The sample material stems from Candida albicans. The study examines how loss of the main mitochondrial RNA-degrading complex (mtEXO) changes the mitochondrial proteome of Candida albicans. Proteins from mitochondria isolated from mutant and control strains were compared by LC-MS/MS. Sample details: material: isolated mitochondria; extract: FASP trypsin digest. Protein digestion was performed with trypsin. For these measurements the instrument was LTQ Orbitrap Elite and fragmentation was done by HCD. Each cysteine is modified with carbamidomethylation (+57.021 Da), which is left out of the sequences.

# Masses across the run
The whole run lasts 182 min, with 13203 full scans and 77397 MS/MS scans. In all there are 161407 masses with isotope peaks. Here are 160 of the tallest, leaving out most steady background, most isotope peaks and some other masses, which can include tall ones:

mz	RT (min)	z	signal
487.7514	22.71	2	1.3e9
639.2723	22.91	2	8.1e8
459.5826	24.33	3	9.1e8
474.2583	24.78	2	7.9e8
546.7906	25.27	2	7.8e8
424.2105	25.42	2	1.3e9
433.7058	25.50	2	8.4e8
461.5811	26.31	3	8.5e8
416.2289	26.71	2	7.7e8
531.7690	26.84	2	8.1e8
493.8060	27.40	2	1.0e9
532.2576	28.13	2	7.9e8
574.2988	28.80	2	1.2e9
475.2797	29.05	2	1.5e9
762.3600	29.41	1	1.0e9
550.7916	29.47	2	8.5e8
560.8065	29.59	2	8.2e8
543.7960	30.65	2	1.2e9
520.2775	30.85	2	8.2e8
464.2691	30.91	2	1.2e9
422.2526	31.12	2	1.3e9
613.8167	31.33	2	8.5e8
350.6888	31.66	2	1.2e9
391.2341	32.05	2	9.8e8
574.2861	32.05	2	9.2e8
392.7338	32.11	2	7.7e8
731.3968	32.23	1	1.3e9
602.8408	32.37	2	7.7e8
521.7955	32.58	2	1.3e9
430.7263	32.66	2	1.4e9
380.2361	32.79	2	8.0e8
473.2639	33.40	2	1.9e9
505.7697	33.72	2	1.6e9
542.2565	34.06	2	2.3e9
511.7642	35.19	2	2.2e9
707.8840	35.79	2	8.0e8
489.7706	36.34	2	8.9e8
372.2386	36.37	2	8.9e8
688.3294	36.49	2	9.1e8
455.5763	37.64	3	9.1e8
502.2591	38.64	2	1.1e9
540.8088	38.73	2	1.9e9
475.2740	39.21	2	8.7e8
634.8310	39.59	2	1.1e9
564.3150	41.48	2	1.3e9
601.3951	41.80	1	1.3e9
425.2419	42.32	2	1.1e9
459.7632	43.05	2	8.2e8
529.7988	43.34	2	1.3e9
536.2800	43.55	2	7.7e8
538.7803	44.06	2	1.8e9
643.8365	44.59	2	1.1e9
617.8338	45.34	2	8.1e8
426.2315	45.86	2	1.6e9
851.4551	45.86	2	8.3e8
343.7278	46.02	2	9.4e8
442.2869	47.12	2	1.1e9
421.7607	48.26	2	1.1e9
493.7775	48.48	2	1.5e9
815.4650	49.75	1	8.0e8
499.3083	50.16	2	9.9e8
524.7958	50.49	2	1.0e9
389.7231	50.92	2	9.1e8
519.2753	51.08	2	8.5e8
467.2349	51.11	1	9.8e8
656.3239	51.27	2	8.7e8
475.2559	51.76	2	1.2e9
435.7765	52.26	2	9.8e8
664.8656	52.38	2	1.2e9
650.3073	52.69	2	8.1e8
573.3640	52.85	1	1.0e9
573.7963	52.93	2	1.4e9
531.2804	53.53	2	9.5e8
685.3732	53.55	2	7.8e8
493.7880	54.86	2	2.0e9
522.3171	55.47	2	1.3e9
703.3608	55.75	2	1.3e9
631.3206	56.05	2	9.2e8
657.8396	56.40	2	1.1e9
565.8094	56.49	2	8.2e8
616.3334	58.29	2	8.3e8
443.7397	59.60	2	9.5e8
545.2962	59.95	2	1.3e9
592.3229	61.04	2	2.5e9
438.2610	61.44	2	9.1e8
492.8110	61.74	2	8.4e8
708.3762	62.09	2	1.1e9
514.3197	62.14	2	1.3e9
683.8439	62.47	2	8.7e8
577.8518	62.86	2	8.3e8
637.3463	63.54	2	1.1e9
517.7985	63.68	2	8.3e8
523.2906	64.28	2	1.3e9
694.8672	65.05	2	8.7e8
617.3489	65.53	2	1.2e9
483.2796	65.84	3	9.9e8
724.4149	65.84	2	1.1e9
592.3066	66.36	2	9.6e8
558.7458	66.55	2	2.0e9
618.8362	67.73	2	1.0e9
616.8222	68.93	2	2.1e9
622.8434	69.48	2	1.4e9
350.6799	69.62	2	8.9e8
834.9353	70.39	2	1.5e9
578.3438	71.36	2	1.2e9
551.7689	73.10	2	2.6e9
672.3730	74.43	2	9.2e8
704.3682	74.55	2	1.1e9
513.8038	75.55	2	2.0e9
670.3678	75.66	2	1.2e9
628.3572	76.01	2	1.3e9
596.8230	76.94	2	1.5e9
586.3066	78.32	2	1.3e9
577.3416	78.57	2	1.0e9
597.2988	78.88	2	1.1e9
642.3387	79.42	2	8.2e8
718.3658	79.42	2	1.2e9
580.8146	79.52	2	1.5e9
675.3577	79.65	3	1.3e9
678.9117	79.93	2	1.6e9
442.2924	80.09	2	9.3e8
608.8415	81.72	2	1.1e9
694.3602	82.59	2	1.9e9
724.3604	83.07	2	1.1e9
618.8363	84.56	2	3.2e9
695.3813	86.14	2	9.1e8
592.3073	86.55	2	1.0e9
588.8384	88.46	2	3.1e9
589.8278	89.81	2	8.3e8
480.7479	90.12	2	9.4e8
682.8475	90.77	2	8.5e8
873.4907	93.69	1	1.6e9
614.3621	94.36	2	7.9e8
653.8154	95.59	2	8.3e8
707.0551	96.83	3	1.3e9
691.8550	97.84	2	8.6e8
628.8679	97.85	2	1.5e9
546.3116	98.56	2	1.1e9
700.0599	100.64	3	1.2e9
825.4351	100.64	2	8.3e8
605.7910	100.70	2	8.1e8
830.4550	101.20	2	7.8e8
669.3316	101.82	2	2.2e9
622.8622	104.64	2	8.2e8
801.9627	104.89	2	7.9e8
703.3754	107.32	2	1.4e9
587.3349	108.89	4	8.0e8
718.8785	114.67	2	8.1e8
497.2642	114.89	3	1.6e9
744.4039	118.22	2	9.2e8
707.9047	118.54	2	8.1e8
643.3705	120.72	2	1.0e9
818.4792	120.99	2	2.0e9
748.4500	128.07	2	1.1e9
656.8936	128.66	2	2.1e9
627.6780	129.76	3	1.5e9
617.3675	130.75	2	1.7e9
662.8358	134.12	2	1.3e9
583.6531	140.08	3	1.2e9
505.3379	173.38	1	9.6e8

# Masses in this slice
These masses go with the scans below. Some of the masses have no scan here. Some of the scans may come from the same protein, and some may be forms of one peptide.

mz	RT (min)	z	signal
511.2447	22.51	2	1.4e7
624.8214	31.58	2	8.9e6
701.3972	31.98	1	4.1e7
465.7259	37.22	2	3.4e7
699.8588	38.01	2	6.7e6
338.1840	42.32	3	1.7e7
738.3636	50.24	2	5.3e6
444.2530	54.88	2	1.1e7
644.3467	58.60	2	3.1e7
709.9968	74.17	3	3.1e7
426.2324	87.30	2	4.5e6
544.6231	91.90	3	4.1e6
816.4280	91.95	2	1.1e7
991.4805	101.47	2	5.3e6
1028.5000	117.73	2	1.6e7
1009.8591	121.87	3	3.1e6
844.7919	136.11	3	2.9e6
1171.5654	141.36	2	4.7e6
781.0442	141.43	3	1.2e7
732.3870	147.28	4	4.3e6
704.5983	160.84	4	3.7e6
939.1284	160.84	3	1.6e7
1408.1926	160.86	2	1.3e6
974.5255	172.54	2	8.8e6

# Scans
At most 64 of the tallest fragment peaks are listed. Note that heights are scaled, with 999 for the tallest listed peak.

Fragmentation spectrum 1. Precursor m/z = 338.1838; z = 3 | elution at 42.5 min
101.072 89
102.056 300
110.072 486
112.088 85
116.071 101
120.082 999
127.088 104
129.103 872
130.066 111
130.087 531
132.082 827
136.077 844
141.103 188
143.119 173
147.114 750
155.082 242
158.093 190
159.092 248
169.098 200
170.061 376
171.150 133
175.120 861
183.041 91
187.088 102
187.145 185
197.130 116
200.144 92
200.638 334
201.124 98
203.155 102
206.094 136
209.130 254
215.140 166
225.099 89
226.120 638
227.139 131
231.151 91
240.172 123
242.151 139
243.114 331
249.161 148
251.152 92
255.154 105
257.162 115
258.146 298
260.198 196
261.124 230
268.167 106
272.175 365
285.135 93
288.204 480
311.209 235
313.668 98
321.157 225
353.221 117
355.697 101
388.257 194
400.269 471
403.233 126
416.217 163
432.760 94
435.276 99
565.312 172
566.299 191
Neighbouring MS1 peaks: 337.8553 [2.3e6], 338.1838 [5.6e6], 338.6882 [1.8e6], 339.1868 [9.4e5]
Top candidate: unknown

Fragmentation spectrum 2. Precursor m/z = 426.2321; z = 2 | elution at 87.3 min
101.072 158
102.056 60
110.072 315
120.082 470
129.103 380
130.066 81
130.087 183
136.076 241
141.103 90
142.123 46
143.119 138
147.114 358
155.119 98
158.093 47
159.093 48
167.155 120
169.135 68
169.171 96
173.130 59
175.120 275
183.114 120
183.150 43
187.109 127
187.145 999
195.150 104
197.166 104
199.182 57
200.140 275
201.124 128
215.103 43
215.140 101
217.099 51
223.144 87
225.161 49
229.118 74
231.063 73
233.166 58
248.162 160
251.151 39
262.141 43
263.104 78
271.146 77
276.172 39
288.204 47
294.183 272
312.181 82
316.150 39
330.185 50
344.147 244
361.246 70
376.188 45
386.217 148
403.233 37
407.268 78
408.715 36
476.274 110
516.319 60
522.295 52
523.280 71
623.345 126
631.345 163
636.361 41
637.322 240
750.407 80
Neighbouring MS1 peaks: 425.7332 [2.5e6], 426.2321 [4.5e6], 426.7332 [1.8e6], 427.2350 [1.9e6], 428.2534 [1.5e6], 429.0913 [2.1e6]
Top candidate: TLDDLFK, 99%
Peak identities: [(147.11, "y1 +K"), (294.18, "y2 +F"), (407.27, "y3 +L"), (522.30, "y4 +D"), (637.32, "y5 +D"), (750.41, "y6 +L"), (215.14, "b2 +TL"), (129.10, "y1-H2O"), (130.09, "y1-NH3"), (276.17, "y2-H2O"), (187.15, "a2"), (344.15, "internal LDD"), (376.19, "internal DLF"), (120.08, "immonium F")]

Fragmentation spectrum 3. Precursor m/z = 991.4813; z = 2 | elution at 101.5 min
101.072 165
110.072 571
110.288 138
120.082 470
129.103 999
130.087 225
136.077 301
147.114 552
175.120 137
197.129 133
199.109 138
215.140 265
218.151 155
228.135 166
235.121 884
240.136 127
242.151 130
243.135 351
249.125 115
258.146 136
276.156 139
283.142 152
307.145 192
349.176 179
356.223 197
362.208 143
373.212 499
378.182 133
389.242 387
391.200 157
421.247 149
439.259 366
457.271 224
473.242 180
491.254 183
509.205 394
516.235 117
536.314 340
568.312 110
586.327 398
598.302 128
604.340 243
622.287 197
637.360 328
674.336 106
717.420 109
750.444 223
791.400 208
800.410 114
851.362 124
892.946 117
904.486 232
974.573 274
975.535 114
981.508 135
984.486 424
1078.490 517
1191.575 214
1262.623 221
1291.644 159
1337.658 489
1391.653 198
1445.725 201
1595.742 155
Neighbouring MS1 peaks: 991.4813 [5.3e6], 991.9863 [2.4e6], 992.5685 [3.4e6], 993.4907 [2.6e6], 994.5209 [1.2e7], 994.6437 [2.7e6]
Top candidate: KFDSLEALGGINDICSDK, 99%
Peak identities: [(147.11, "y1 +K"), (349.18, "y3 +SD"), (509.21, "y4 +C"), (622.29, "y5 +I"), (851.36, "y7 +ND"), (1078.49, "y10 +GGI"), (1191.58, "y11 +L"), (1262.62, "y12 +A"), (1391.65, "y13 +E"), (391.20, "b3 +KFD"), (791.40, "b7"), (904.49, "b8 +L"), (129.10, "y1-H2O"), (130.09, "y1-NH3"), (228.14, "internal LGG"), (242.15, "internal ALG"), (120.08, "immonium F")]

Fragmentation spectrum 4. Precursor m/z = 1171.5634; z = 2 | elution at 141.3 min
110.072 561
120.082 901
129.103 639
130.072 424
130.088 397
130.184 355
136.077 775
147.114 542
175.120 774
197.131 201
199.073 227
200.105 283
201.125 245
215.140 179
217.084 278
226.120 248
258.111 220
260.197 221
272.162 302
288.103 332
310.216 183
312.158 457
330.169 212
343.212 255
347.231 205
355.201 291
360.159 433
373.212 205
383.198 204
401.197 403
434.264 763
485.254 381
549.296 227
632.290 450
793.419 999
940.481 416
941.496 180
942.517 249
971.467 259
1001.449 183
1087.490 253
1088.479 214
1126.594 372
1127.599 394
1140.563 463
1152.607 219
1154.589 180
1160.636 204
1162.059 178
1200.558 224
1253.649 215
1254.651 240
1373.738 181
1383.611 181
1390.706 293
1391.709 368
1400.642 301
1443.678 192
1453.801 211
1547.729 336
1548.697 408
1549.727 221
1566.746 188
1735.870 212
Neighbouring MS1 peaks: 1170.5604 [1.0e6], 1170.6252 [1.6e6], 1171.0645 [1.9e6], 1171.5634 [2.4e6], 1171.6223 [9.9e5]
Top candidate: ESIAQEYEHLAEFPFDSSIK at M+2, 99%
Peak identities: [(147.11, "y1 +K"), (260.20, "y2 +I"), (347.23, "y3 +S"), (434.26, "y4 +S"), (549.30, "y5 +D"), (793.42, "y7 +PF"), (940.48, "y8 +F"), (1140.56, "y10 +AE"), (1253.65, "y11 +L"), (1390.71, "y12 +H"), (217.08, "b2 +ES"), (330.17, "b3 +I"), (1087.49, "b9"), (1200.56, "b10 +L"), (1400.64, "b12 +AE"), (1547.73, "b13 +F"), (129.10, "y1-H2O"), (130.09, "y1-NH3"), (199.07, "b2-H2O"), (312.16, "b3-H2O"), (383.20, "b4-H2O"), (1383.61, "b12-NH3"), (1162.06, "prec-NH3 2+"), (200.11, "internal AQ"), (201.13, "internal SI"), (258.11, "internal QE"), (272.16, "internal SIA"), (360.16, "internal PFD"), (110.07, "immonium H"), (120.08, "immonium F"), (136.08, "immonium Y"), (1254.65, "y11 isotope"), (1391.71, "y12 isotope")]

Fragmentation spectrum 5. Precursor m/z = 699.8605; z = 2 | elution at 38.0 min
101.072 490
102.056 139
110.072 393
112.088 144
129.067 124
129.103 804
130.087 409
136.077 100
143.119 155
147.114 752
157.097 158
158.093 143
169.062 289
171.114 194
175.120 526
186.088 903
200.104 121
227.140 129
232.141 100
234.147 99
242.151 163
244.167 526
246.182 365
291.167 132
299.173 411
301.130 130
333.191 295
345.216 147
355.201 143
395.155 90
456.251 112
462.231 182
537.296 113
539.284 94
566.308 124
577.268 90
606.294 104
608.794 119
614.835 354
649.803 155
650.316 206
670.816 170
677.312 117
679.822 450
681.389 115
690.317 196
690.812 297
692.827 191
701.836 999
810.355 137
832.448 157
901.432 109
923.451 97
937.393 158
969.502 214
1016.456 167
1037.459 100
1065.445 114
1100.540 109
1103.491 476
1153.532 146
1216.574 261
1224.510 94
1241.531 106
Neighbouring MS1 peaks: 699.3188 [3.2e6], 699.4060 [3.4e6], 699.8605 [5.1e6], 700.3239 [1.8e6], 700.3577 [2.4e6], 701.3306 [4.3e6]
Top candidate: VAQMHNELTEVK, 99%
Peak identities: [(147.11, "y1 +K"), (246.18, "y2 +V"), (832.45, "y7"), (969.50, "y8 +H"), (1100.54, "y9 +M"), (650.32, "y11 2+ +AQ"), (171.11, "b2 +VA"), (299.17, "b3 +Q"), (810.36, "b7"), (923.45, "b8 +L"), (462.23, "b8 2+"), (1153.53, "b10 +TE"), (577.27, "b10 2+"), (129.10, "y1-H2O"), (130.09, "y1-NH3"), (606.29, "y10-NH3 2+"), (143.12, "a2"), (101.07, "immonium Q"), (102.06, "immonium E"), (110.07, "immonium H")]

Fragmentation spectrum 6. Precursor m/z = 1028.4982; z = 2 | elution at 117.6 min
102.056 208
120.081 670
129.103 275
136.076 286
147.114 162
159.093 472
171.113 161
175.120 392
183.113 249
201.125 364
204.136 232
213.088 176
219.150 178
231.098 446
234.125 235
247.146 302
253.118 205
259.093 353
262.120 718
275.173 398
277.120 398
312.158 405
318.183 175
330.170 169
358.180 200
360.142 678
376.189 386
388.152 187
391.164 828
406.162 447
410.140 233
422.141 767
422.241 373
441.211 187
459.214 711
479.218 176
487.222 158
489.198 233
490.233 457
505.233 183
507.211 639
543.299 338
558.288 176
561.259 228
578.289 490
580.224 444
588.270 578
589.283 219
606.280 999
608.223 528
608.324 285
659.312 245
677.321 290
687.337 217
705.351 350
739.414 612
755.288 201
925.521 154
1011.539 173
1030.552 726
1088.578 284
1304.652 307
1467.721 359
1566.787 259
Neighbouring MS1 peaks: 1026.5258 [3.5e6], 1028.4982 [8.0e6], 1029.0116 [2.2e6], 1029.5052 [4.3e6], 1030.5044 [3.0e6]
Top candidate: NFEVVYTDYSVPVPVGDR, 90%
Peak identities: [(175.12, "y1 +R"), (739.41, "y7"), (925.52, "y9 +SV"), (1088.58, "y10 +Y"), (1304.65, "y12 +TD"), (1467.72, "y13 +Y"), (1566.79, "y14 +V"), (262.12, "b2 +NF"), (391.16, "b3 +E"), (490.23, "b4 +V"), (234.13, "a2"), (358.18, "internal FEV-H2O"), (376.19, "internal FEV"), (479.22, "internal VYTD"), (102.06, "immonium E"), (120.08, "immonium F"), (136.08, "immonium Y")]

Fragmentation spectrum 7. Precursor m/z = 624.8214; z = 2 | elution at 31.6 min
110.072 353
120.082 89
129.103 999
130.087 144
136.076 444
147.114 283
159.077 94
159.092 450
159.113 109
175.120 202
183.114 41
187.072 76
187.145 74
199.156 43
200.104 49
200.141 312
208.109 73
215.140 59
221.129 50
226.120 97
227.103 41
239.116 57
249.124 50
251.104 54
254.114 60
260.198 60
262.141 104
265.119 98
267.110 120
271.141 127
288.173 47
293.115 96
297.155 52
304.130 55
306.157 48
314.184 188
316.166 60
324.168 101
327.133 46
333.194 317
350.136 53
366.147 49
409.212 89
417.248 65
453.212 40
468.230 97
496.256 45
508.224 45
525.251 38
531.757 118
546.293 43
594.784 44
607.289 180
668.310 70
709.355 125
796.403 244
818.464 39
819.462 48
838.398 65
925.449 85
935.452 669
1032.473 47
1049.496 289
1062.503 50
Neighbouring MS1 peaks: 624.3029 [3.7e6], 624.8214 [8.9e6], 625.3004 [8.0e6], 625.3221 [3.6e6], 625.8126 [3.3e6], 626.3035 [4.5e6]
Top candidate: AKNPEYELER, 90%
Peak identities: [(175.12, "y1 +R"), (417.25, "y3 +LE"), (546.29, "y4 +E"), (709.36, "y5 +Y"), (838.40, "y6 +E"), (935.45, "y7 +P"), (468.23, "y7 2+"), (1049.50, "y8 +N"), (525.25, "y8 2+"), (200.14, "b2 +AK"), (314.18, "b3 +N"), (1032.47, "y8-NH3"), (183.11, "b2-NH3"), (297.16, "b3-NH3"), (136.08, "immonium Y")]

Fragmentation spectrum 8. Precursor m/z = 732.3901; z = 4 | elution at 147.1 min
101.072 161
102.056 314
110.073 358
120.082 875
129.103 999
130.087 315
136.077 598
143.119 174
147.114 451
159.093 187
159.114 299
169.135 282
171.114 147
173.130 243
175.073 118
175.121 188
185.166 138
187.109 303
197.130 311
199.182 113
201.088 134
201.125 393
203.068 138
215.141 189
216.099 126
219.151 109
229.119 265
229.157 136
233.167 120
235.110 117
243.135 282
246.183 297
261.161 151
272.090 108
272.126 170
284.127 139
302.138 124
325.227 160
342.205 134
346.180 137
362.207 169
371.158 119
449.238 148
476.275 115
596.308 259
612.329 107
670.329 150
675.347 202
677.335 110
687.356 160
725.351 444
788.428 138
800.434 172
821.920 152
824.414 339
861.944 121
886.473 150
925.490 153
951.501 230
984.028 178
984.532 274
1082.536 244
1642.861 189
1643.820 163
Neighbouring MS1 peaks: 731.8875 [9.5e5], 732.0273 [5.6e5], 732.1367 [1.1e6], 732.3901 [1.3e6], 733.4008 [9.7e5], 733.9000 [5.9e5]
Top candidate: VSDSVDLLEPVKPFVAQMHNELTEVK at M+2, 90%
Peak identities: [(147.11, "y1 +K"), (246.18, "y2 +V"), (476.28, "y4 +TE"), (821.92, "y14 2+"), (984.03, "y17 2+ +PVK"), (187.11, "b2 +VS"), (302.14, "b3 +D"), (129.10, "y1-H2O"), (130.09, "y1-NH3"), (229.16, "y2-NH3"), (951.50, "y8-H2O"), (1082.54, "y9-H2O"), (284.13, "b3-H2O"), (371.16, "b4-H2O"), (159.11, "a2"), (325.23, "internal PVK"), (342.21, "internal DLL"), (101.07, "immonium Q"), (102.06, "immonium E"), (110.07, "immonium H"), (120.08, "immonium F"), (984.53, "y17 2+ isotope")]

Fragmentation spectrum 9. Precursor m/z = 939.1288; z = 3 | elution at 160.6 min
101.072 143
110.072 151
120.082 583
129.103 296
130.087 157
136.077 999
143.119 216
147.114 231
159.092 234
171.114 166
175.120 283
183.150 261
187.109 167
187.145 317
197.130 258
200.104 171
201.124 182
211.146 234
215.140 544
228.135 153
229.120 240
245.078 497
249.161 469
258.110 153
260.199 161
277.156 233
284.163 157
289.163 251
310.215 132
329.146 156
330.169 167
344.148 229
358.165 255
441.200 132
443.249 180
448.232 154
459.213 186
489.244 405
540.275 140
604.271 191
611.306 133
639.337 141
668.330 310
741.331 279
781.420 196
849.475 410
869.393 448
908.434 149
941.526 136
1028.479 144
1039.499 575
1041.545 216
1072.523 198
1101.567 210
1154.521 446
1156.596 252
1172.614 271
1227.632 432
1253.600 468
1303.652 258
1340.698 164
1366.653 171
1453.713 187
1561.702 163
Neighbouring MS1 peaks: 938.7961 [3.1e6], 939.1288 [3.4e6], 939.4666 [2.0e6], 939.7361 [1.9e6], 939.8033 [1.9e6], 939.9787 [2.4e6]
Top candidate: LTIDEVAQEFNTSIVDGLGAHDAENR at M+1, 99%
Peak identities: [(175.12, "y1 +R"), (289.16, "y2 +N"), (489.24, "y4 +AE"), (604.27, "y5 +D"), (741.33, "y6 +H"), (869.39, "y8 +GA"), (1039.50, "y10 +GL"), (1154.52, "y11 +D"), (1253.60, "y12 +V"), (1453.71, "y14 +SI"), (908.43, "y17 2+ +FNT"), (1072.52, "y20 2+ +AQE"), (215.14, "b2 +LT"), (443.25, "b4 +ID"), (1028.48, "y19-NH3 2+"), (197.13, "b2-H2O"), (310.22, "b3-H2O"), (187.15, "a2"), (228.14, "internal GLG"), (329.15, "internal AQE"), (330.17, "internal TID"), (344.15, "internal DEV"), (358.17, "internal IDE"), (459.21, "internal TIDE"), (101.07, "immonium Q"), (110.07, "immonium H"), (120.08, "immonium F")]

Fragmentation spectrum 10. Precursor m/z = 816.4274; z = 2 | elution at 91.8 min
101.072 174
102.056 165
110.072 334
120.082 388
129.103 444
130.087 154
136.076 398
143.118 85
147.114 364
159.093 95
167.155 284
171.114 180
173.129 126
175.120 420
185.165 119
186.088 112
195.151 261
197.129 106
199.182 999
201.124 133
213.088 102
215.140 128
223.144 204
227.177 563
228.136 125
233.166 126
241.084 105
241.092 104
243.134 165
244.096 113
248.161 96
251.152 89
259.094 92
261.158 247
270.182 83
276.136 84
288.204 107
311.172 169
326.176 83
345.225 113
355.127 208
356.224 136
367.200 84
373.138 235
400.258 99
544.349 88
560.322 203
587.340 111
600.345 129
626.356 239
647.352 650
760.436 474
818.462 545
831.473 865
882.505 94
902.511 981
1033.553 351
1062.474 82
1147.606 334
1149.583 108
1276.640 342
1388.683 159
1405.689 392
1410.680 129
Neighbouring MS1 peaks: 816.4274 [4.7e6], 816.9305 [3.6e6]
Top candidate: LIEENMAALSSQGLR, 99%
Peak identities: [(175.12, "y1 +R"), (288.20, "y2 +L"), (345.23, "y3 +G"), (560.32, "y5 +SQ"), (647.35, "y6 +S"), (760.44, "y7 +L"), (831.47, "y8 +A"), (902.51, "y9 +A"), (1033.55, "y10 +M"), (1147.61, "y11 +N"), (1276.64, "y12 +E"), (1405.69, "y13 +E"), (227.18, "b2 +LI"), (356.22, "b3 +E"), (199.18, "a2"), (143.12, "internal GL-CO"), (171.11, "internal GL"), (173.13, "internal LS-CO"), (186.09, "internal QG"), (201.12, "internal LS"), (215.14, "internal IE-CO"), (241.08, "internal EE-H2O"), (243.13, "internal IE"), (244.10, "internal EN"), (259.09, "internal EE"), (355.13, "internal EEN-H2O"), (373.14, "internal EEN"), (101.07, "immonium Q"), (102.06, "immonium E")]

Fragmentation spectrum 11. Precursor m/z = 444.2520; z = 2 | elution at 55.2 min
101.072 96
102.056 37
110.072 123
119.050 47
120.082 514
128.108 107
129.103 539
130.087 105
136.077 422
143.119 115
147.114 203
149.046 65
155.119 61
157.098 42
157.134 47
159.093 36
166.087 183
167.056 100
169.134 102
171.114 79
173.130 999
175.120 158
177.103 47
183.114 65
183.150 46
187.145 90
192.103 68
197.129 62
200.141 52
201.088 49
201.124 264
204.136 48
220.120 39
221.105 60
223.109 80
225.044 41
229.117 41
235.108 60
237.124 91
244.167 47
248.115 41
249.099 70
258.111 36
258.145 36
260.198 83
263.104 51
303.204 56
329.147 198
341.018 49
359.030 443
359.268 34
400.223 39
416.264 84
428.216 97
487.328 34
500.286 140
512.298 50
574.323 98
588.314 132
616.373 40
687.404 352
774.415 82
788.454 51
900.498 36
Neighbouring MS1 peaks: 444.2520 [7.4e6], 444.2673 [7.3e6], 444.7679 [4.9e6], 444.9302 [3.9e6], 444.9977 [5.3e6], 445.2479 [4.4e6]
Top candidate: ISGKNPSGK, 80% or another sequence or form, 20%
Peak identities: [(147.11, "y1 +K"), (204.14, "y2 +G"), (774.42, "y8"), (201.12, "b2 +IS"), (258.15, "b3 +G"), (500.29, "b5 +KN"), (129.10, "y1-H2O"), (130.09, "y1-NH3"), (183.11, "b2-H2O"), (173.13, "a2")]

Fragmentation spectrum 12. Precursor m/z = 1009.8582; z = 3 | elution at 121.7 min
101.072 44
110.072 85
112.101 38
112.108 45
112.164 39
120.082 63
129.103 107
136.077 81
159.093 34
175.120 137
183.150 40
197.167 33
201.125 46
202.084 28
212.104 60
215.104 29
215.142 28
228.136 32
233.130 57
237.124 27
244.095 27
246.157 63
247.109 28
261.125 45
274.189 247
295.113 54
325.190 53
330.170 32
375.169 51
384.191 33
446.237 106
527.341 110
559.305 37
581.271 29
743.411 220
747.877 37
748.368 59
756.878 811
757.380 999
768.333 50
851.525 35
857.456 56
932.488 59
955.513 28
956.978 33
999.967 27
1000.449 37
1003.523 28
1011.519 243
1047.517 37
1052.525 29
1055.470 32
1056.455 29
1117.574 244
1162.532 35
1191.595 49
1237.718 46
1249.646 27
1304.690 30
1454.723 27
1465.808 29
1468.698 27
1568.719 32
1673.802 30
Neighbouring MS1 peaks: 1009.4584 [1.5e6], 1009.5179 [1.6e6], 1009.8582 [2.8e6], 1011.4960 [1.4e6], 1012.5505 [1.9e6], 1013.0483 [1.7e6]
Top candidate: KVWLPNIGTLDVQNSNEPYNPTVGDVR at M+2, 85% or another sequence or form, 15%
Peak identities: [(175.12, "y1 +R"), (274.19, "y2 +V"), (446.24, "y4 +GD"), (743.41, "y7 +PTV"), (857.46, "y8 +N"), (1117.57, "y10 +PY"), (527.34, "b4"), (851.53, "b7 +PNI"), (1237.72, "b11"), (1003.52, "b18 2+"), (215.10, "y4-NH3 2+"), (999.97, "y18-H2O 2+"), (325.19, "internal LPN"), (330.17, "internal TLD"), (375.17, "internal PYN"), (101.07, "immonium Q"), (136.08, "immonium Y"), (159.09, "immonium W")]

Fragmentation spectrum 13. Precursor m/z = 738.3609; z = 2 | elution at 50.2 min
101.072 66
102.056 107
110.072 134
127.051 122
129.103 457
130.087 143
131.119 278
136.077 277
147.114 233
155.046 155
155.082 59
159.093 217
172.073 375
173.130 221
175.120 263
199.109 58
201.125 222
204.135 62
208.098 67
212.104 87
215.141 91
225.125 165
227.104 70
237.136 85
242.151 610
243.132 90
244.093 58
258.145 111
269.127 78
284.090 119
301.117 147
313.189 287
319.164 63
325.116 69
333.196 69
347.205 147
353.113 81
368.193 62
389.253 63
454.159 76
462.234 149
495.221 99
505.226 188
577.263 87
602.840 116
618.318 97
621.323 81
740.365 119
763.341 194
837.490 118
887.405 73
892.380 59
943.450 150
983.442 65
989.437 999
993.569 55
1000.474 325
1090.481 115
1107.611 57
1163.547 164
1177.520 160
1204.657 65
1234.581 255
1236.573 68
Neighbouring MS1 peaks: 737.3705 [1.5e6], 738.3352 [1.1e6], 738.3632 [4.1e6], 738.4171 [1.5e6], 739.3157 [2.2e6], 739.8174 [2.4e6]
Top candidate: IQAYGPNNLGEGDK, 99%
Peak identities: [(147.11, "y1 +K"), (319.16, "y3 +GD"), (505.23, "y5 +GE"), (618.32, "y6 +L"), (943.45, "y9 +PNN"), (1000.47, "y10 +G"), (1163.55, "y11 +Y"), (1234.58, "y12 +A"), (242.15, "b2 +IQ"), (313.19, "b3 +A"), (129.10, "y1-H2O"), (130.09, "y1-NH3"), (983.44, "y10-NH3"), (225.13, "b2-NH3"), (244.09, "internal GEG"), (269.13, "internal GPN"), (101.07, "immonium Q"), (102.06, "immonium E"), (136.08, "immonium Y")]

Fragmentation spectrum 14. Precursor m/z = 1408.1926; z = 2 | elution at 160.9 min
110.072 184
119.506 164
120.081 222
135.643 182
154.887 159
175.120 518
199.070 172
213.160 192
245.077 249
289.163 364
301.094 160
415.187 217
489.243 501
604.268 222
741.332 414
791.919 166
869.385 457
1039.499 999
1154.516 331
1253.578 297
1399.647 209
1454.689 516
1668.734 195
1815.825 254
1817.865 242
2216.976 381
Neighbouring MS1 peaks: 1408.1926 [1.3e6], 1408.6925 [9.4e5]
Top candidate: LTIDEVAQEFNTSIVDGLGAHDAENR at M+1, 90%
Peak identities: [(175.12, "y1 +R"), (289.16, "y2 +N"), (489.24, "y4 +AE"), (604.27, "y5 +D"), (741.33, "y6 +H"), (869.39, "y8 +GA"), (1039.50, "y10 +GL"), (1154.52, "y11 +D"), (1253.58, "y12 +V"), (213.16, "internal IV"), (245.08, "internal DE"), (415.19, "internal DEVA"), (110.07, "immonium H"), (120.08, "immonium F")]

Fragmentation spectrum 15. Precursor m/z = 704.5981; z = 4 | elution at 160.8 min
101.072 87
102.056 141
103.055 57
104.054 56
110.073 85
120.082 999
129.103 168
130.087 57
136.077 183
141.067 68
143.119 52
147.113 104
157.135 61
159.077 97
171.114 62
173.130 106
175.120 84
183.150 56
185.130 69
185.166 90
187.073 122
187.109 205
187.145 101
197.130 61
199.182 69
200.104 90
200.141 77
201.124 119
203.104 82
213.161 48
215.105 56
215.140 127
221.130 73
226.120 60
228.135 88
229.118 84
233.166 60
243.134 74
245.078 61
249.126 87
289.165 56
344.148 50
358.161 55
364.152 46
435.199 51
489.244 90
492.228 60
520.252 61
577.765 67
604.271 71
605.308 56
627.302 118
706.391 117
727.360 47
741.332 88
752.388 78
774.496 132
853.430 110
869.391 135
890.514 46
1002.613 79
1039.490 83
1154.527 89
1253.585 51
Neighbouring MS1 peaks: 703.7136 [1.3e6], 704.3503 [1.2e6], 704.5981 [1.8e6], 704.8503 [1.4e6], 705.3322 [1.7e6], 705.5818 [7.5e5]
Top candidate: LTIDEVAQEFNTSIVDGLGAHDAENR at M+1, 85% or another sequence or form, 15%
Peak identities: [(175.12, "y1 +R"), (289.17, "y2 +N"), (489.24, "y4 +AE"), (604.27, "y5 +D"), (741.33, "y6 +H"), (869.39, "y8 +GA"), (435.20, "y8 2+"), (1039.49, "y10 +GL"), (520.25, "y10 2+"), (1154.53, "y11 +D"), (577.77, "y11 2+"), (1253.59, "y12 +V"), (627.30, "y12 2+"), (727.36, "y14 2+ +SI"), (215.14, "b2 +LT"), (197.13, "b2-H2O"), (853.43, "b8-NH3"), (187.15, "a2"), (143.12, "internal VA-CO"), (159.08, "internal DA-CO"), (171.11, "internal VA"), (173.13, "internal SI-CO"), (185.17, "internal IV-CO"), (187.07, "internal DA"), (187.11, "internal VD-CO"), (200.10, "internal AQ"), (201.12, "internal SI"), (213.16, "internal IV"), (215.11, "internal VD"), (228.14, "internal GLG"), (229.12, "internal ID"), (245.08, "internal DE"), (344.15, "internal DEV"), (358.16, "internal IDE"), (101.07, "immonium Q"), (102.06, "immonium E"), (110.07, "immonium H"), (120.08, "immonium F")]

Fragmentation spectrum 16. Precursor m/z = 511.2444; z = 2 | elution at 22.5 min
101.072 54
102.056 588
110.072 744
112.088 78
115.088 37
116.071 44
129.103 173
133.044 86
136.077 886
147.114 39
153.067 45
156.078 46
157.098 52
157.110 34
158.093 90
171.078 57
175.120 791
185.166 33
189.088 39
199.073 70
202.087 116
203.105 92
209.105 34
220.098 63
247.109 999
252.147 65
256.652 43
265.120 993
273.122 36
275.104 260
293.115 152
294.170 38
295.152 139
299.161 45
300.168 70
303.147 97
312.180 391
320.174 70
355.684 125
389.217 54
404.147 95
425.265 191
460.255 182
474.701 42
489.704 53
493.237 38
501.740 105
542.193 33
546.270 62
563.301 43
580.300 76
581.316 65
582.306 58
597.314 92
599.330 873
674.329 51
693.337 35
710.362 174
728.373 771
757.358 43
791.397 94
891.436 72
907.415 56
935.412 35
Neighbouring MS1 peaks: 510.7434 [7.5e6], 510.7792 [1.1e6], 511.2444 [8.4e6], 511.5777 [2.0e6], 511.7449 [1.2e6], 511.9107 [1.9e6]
Top candidate: EYESSIHR at M+1, 90%
Peak identities: [(175.12, "y1 +R"), (312.18, "y2 +H"), (425.27, "y3 +I"), (256.65, "y4 2+ +S"), (599.33, "y5 +S"), (300.17, "y5 2+"), (728.37, "y6 +E"), (891.44, "y7 +Y"), (293.12, "b2 +EY"), (157.11, "y1-H2O"), (158.09, "y1-NH3"), (294.17, "y2-H2O"), (295.15, "y2-NH3"), (581.32, "y5-H2O"), (582.31, "y5-NH3"), (710.36, "y6-H2O"), (355.68, "y6-H2O 2+"), (275.10, "b2-H2O"), (404.15, "b3-H2O"), (102.06, "a1"), (265.12, "a2"), (501.74, "prec-H2O 2+"), (110.07, "immonium H"), (112.09, "immonium R-NH3"), (136.08, "immonium Y")]

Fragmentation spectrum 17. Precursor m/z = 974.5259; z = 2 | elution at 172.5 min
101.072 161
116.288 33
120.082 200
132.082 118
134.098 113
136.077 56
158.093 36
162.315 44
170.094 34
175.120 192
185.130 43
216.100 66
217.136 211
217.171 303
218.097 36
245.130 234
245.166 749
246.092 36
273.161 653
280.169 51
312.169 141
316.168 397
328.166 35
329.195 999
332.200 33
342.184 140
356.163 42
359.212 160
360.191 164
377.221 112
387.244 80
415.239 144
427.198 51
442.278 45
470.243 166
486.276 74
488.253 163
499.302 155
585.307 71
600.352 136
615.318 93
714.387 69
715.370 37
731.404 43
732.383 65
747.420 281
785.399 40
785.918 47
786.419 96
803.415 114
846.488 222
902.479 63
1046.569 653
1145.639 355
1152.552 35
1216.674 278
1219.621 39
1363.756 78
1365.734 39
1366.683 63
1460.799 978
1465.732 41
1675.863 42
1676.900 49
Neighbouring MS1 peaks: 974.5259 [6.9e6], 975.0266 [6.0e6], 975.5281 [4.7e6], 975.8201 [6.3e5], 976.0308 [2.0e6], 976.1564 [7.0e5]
Top candidate: LAPSIVFMDEIDSLLGAR at M+1, 50% or another sequence or form, 50%
Peak identities: [(175.12, "y1 +R"), (731.40, "y7"), (1219.62, "y11"), (1366.68, "y12 +F"), (1465.73, "y13 +V"), (185.13, "b2 +LA"), (158.09, "y1-NH3"), (714.39, "y7-NH3"), (120.08, "immonium F")]

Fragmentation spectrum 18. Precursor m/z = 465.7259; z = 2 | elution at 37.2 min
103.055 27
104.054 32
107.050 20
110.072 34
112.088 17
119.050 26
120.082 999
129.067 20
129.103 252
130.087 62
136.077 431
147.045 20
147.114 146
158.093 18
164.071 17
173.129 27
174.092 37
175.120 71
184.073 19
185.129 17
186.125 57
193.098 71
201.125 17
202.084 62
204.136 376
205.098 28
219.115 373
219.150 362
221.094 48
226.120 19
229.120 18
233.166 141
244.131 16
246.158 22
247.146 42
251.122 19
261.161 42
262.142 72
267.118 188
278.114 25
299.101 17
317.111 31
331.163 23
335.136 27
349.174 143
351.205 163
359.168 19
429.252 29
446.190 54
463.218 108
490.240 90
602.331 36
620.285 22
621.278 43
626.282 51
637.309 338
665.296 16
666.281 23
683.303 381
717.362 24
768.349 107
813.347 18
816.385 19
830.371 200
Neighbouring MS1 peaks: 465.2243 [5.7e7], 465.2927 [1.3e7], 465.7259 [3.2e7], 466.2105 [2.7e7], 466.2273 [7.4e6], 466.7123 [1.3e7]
Top candidate: no peptide assigned
Some peaks fit a peptide that may have been co-isolated: VFGYNSDK (2+, m/z 465.22): y1 147.11, b2 247.15, y2 262.14, y3 349.17, y4 463.22, y5 626.28, y6 683.30, y7 830.37

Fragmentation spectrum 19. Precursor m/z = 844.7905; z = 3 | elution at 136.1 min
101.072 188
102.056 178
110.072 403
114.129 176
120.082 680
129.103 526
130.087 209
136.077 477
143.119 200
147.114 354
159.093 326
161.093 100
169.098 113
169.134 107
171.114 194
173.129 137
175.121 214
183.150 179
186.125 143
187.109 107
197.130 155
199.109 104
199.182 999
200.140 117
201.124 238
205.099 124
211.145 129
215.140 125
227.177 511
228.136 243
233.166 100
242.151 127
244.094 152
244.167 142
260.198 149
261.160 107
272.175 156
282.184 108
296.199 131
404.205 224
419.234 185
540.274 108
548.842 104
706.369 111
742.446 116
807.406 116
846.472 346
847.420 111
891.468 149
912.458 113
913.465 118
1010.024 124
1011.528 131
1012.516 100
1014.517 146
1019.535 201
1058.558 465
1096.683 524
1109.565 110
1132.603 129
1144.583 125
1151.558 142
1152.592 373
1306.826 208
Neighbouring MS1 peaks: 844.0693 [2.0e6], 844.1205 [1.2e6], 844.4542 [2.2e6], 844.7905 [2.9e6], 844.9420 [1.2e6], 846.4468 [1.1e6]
Top candidate: LLSTPTEQIRPISLEDFENSLK at M+2, 60% or another sequence or form, 40%
Peak identities: [(147.11, "y1 +K"), (260.20, "y2 +L"), (1010.02, "y17 2+"), (1058.56, "y18 2+ +P"), (1152.59, "y20 2+ +ST"), (227.18, "b2 +LL"), (129.10, "y1-H2O"), (130.09, "y1-NH3"), (296.20, "b3-H2O"), (199.18, "a2"), (101.07, "immonium Q"), (102.06, "immonium E"), (120.08, "immonium F")]

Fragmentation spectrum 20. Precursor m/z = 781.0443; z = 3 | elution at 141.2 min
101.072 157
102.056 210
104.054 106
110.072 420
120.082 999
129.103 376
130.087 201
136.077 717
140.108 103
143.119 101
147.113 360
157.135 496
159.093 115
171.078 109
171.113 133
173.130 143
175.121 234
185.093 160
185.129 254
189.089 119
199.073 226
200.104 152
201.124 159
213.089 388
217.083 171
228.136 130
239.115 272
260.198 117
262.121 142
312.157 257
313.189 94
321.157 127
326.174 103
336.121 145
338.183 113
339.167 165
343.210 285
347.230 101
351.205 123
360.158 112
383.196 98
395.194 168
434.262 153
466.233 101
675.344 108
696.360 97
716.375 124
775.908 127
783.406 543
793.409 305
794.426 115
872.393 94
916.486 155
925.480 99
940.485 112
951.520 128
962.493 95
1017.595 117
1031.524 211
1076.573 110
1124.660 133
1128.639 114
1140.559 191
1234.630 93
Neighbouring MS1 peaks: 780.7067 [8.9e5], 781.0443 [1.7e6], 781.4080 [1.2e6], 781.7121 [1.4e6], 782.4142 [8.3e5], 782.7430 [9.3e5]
Top candidate: ESIAQEYEHLAEFPFDSSIK at M+1, 90%
Peak identities: [(147.11, "y1 +K"), (260.20, "y2 +I"), (347.23, "y3 +S"), (434.26, "y4 +S"), (696.36, "y6 +FD"), (793.41, "y7 +P"), (940.49, "y8 +F"), (1140.56, "y10 +AE"), (217.08, "b2 +ES"), (129.10, "y1-H2O"), (130.09, "y1-NH3"), (199.07, "b2-H2O"), (312.16, "b3-H2O"), (383.20, "b4-H2O"), (102.06, "a1"), (189.09, "a2"), (313.19, "internal IAQ"), (360.16, "internal PFD"), (101.07, "immonium Q"), (110.07, "immonium H"), (120.08, "immonium F"), (136.08, "immonium Y")]

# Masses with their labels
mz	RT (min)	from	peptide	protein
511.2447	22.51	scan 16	EYESSIHR at M+1	serine--tRNA ligase (Q59RK3)
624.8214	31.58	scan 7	AKNPEYELER	ENA2
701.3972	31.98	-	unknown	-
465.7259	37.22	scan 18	unknown	-
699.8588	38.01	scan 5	VAQMHNELTEVK	Alpha N-terminal protein methyltransferase 1 (A0A1D8PQL1)
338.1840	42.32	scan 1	unknown	-
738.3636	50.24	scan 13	IQAYGPNNLGEGDK	ENA2
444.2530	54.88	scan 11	ISGKNPSGK (uncertain)	DNA polymerase alpha subunit B (A0A8H6BV99), if the peptide is right
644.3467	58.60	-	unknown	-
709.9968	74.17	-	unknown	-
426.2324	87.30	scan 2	TLDDLFK	DNA polymerase alpha subunit B (A0A8H6BV99)
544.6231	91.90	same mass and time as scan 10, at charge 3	LIEENMAALSSQGLR	ENA2
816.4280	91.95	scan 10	LIEENMAALSSQGLR	ENA2
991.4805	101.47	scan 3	KFDSLEALGGINDICSDK	ENA2
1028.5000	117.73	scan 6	NFEVVYTDYSVPVPVGDR	ENA2
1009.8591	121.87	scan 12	KVWLPNIGTLDVQNSNEPYNPTVGDVR at M+2	ENA2
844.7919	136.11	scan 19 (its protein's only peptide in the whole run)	LLSTPTEQIRPISLEDFENSLK at M+2 (uncertain)	YTA6, if the peptide is right (rests on one peptide)
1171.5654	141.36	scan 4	ESIAQEYEHLAEFPFDSSIK at M+2	ENA2
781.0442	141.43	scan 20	ESIAQEYEHLAEFPFDSSIK at M+1	ENA2
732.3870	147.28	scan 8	VSDSVDLLEPVKPFVAQMHNELTEVK at M+2	Alpha N-terminal protein methyltransferase 1 (A0A1D8PQL1)
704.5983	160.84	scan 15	LTIDEVAQEFNTSIVDGLGAHDAENR at M+1	ENA2
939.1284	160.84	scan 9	LTIDEVAQEFNTSIVDGLGAHDAENR at M+1	ENA2
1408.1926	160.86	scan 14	LTIDEVAQEFNTSIVDGLGAHDAENR at M+1	ENA2
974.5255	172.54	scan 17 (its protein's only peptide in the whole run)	LAPSIVFMDEIDSLLGAR at M+1 (only a guess)	YTA6, if the peptide is right (rests on one peptide)

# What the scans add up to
- Scans 3, 4, 6, 7, 9, 10, 12, 13, 14, 15 and 20: 8 peptides of P-type Na(+) transporter (ENA2, Q5ABA1). These scans cover residues 44-83, 213-230, 386-403, 416-442, 523-542, 596-610 and 1040-1049 of its 1067 residues.
- Scans 5 and 8: 2 peptides of Alpha N-terminal protein methyltransferase 1 (CAALFM_C700490CA, A0A1D8PQL1). These scans cover residues 100-125 of its 243 residues.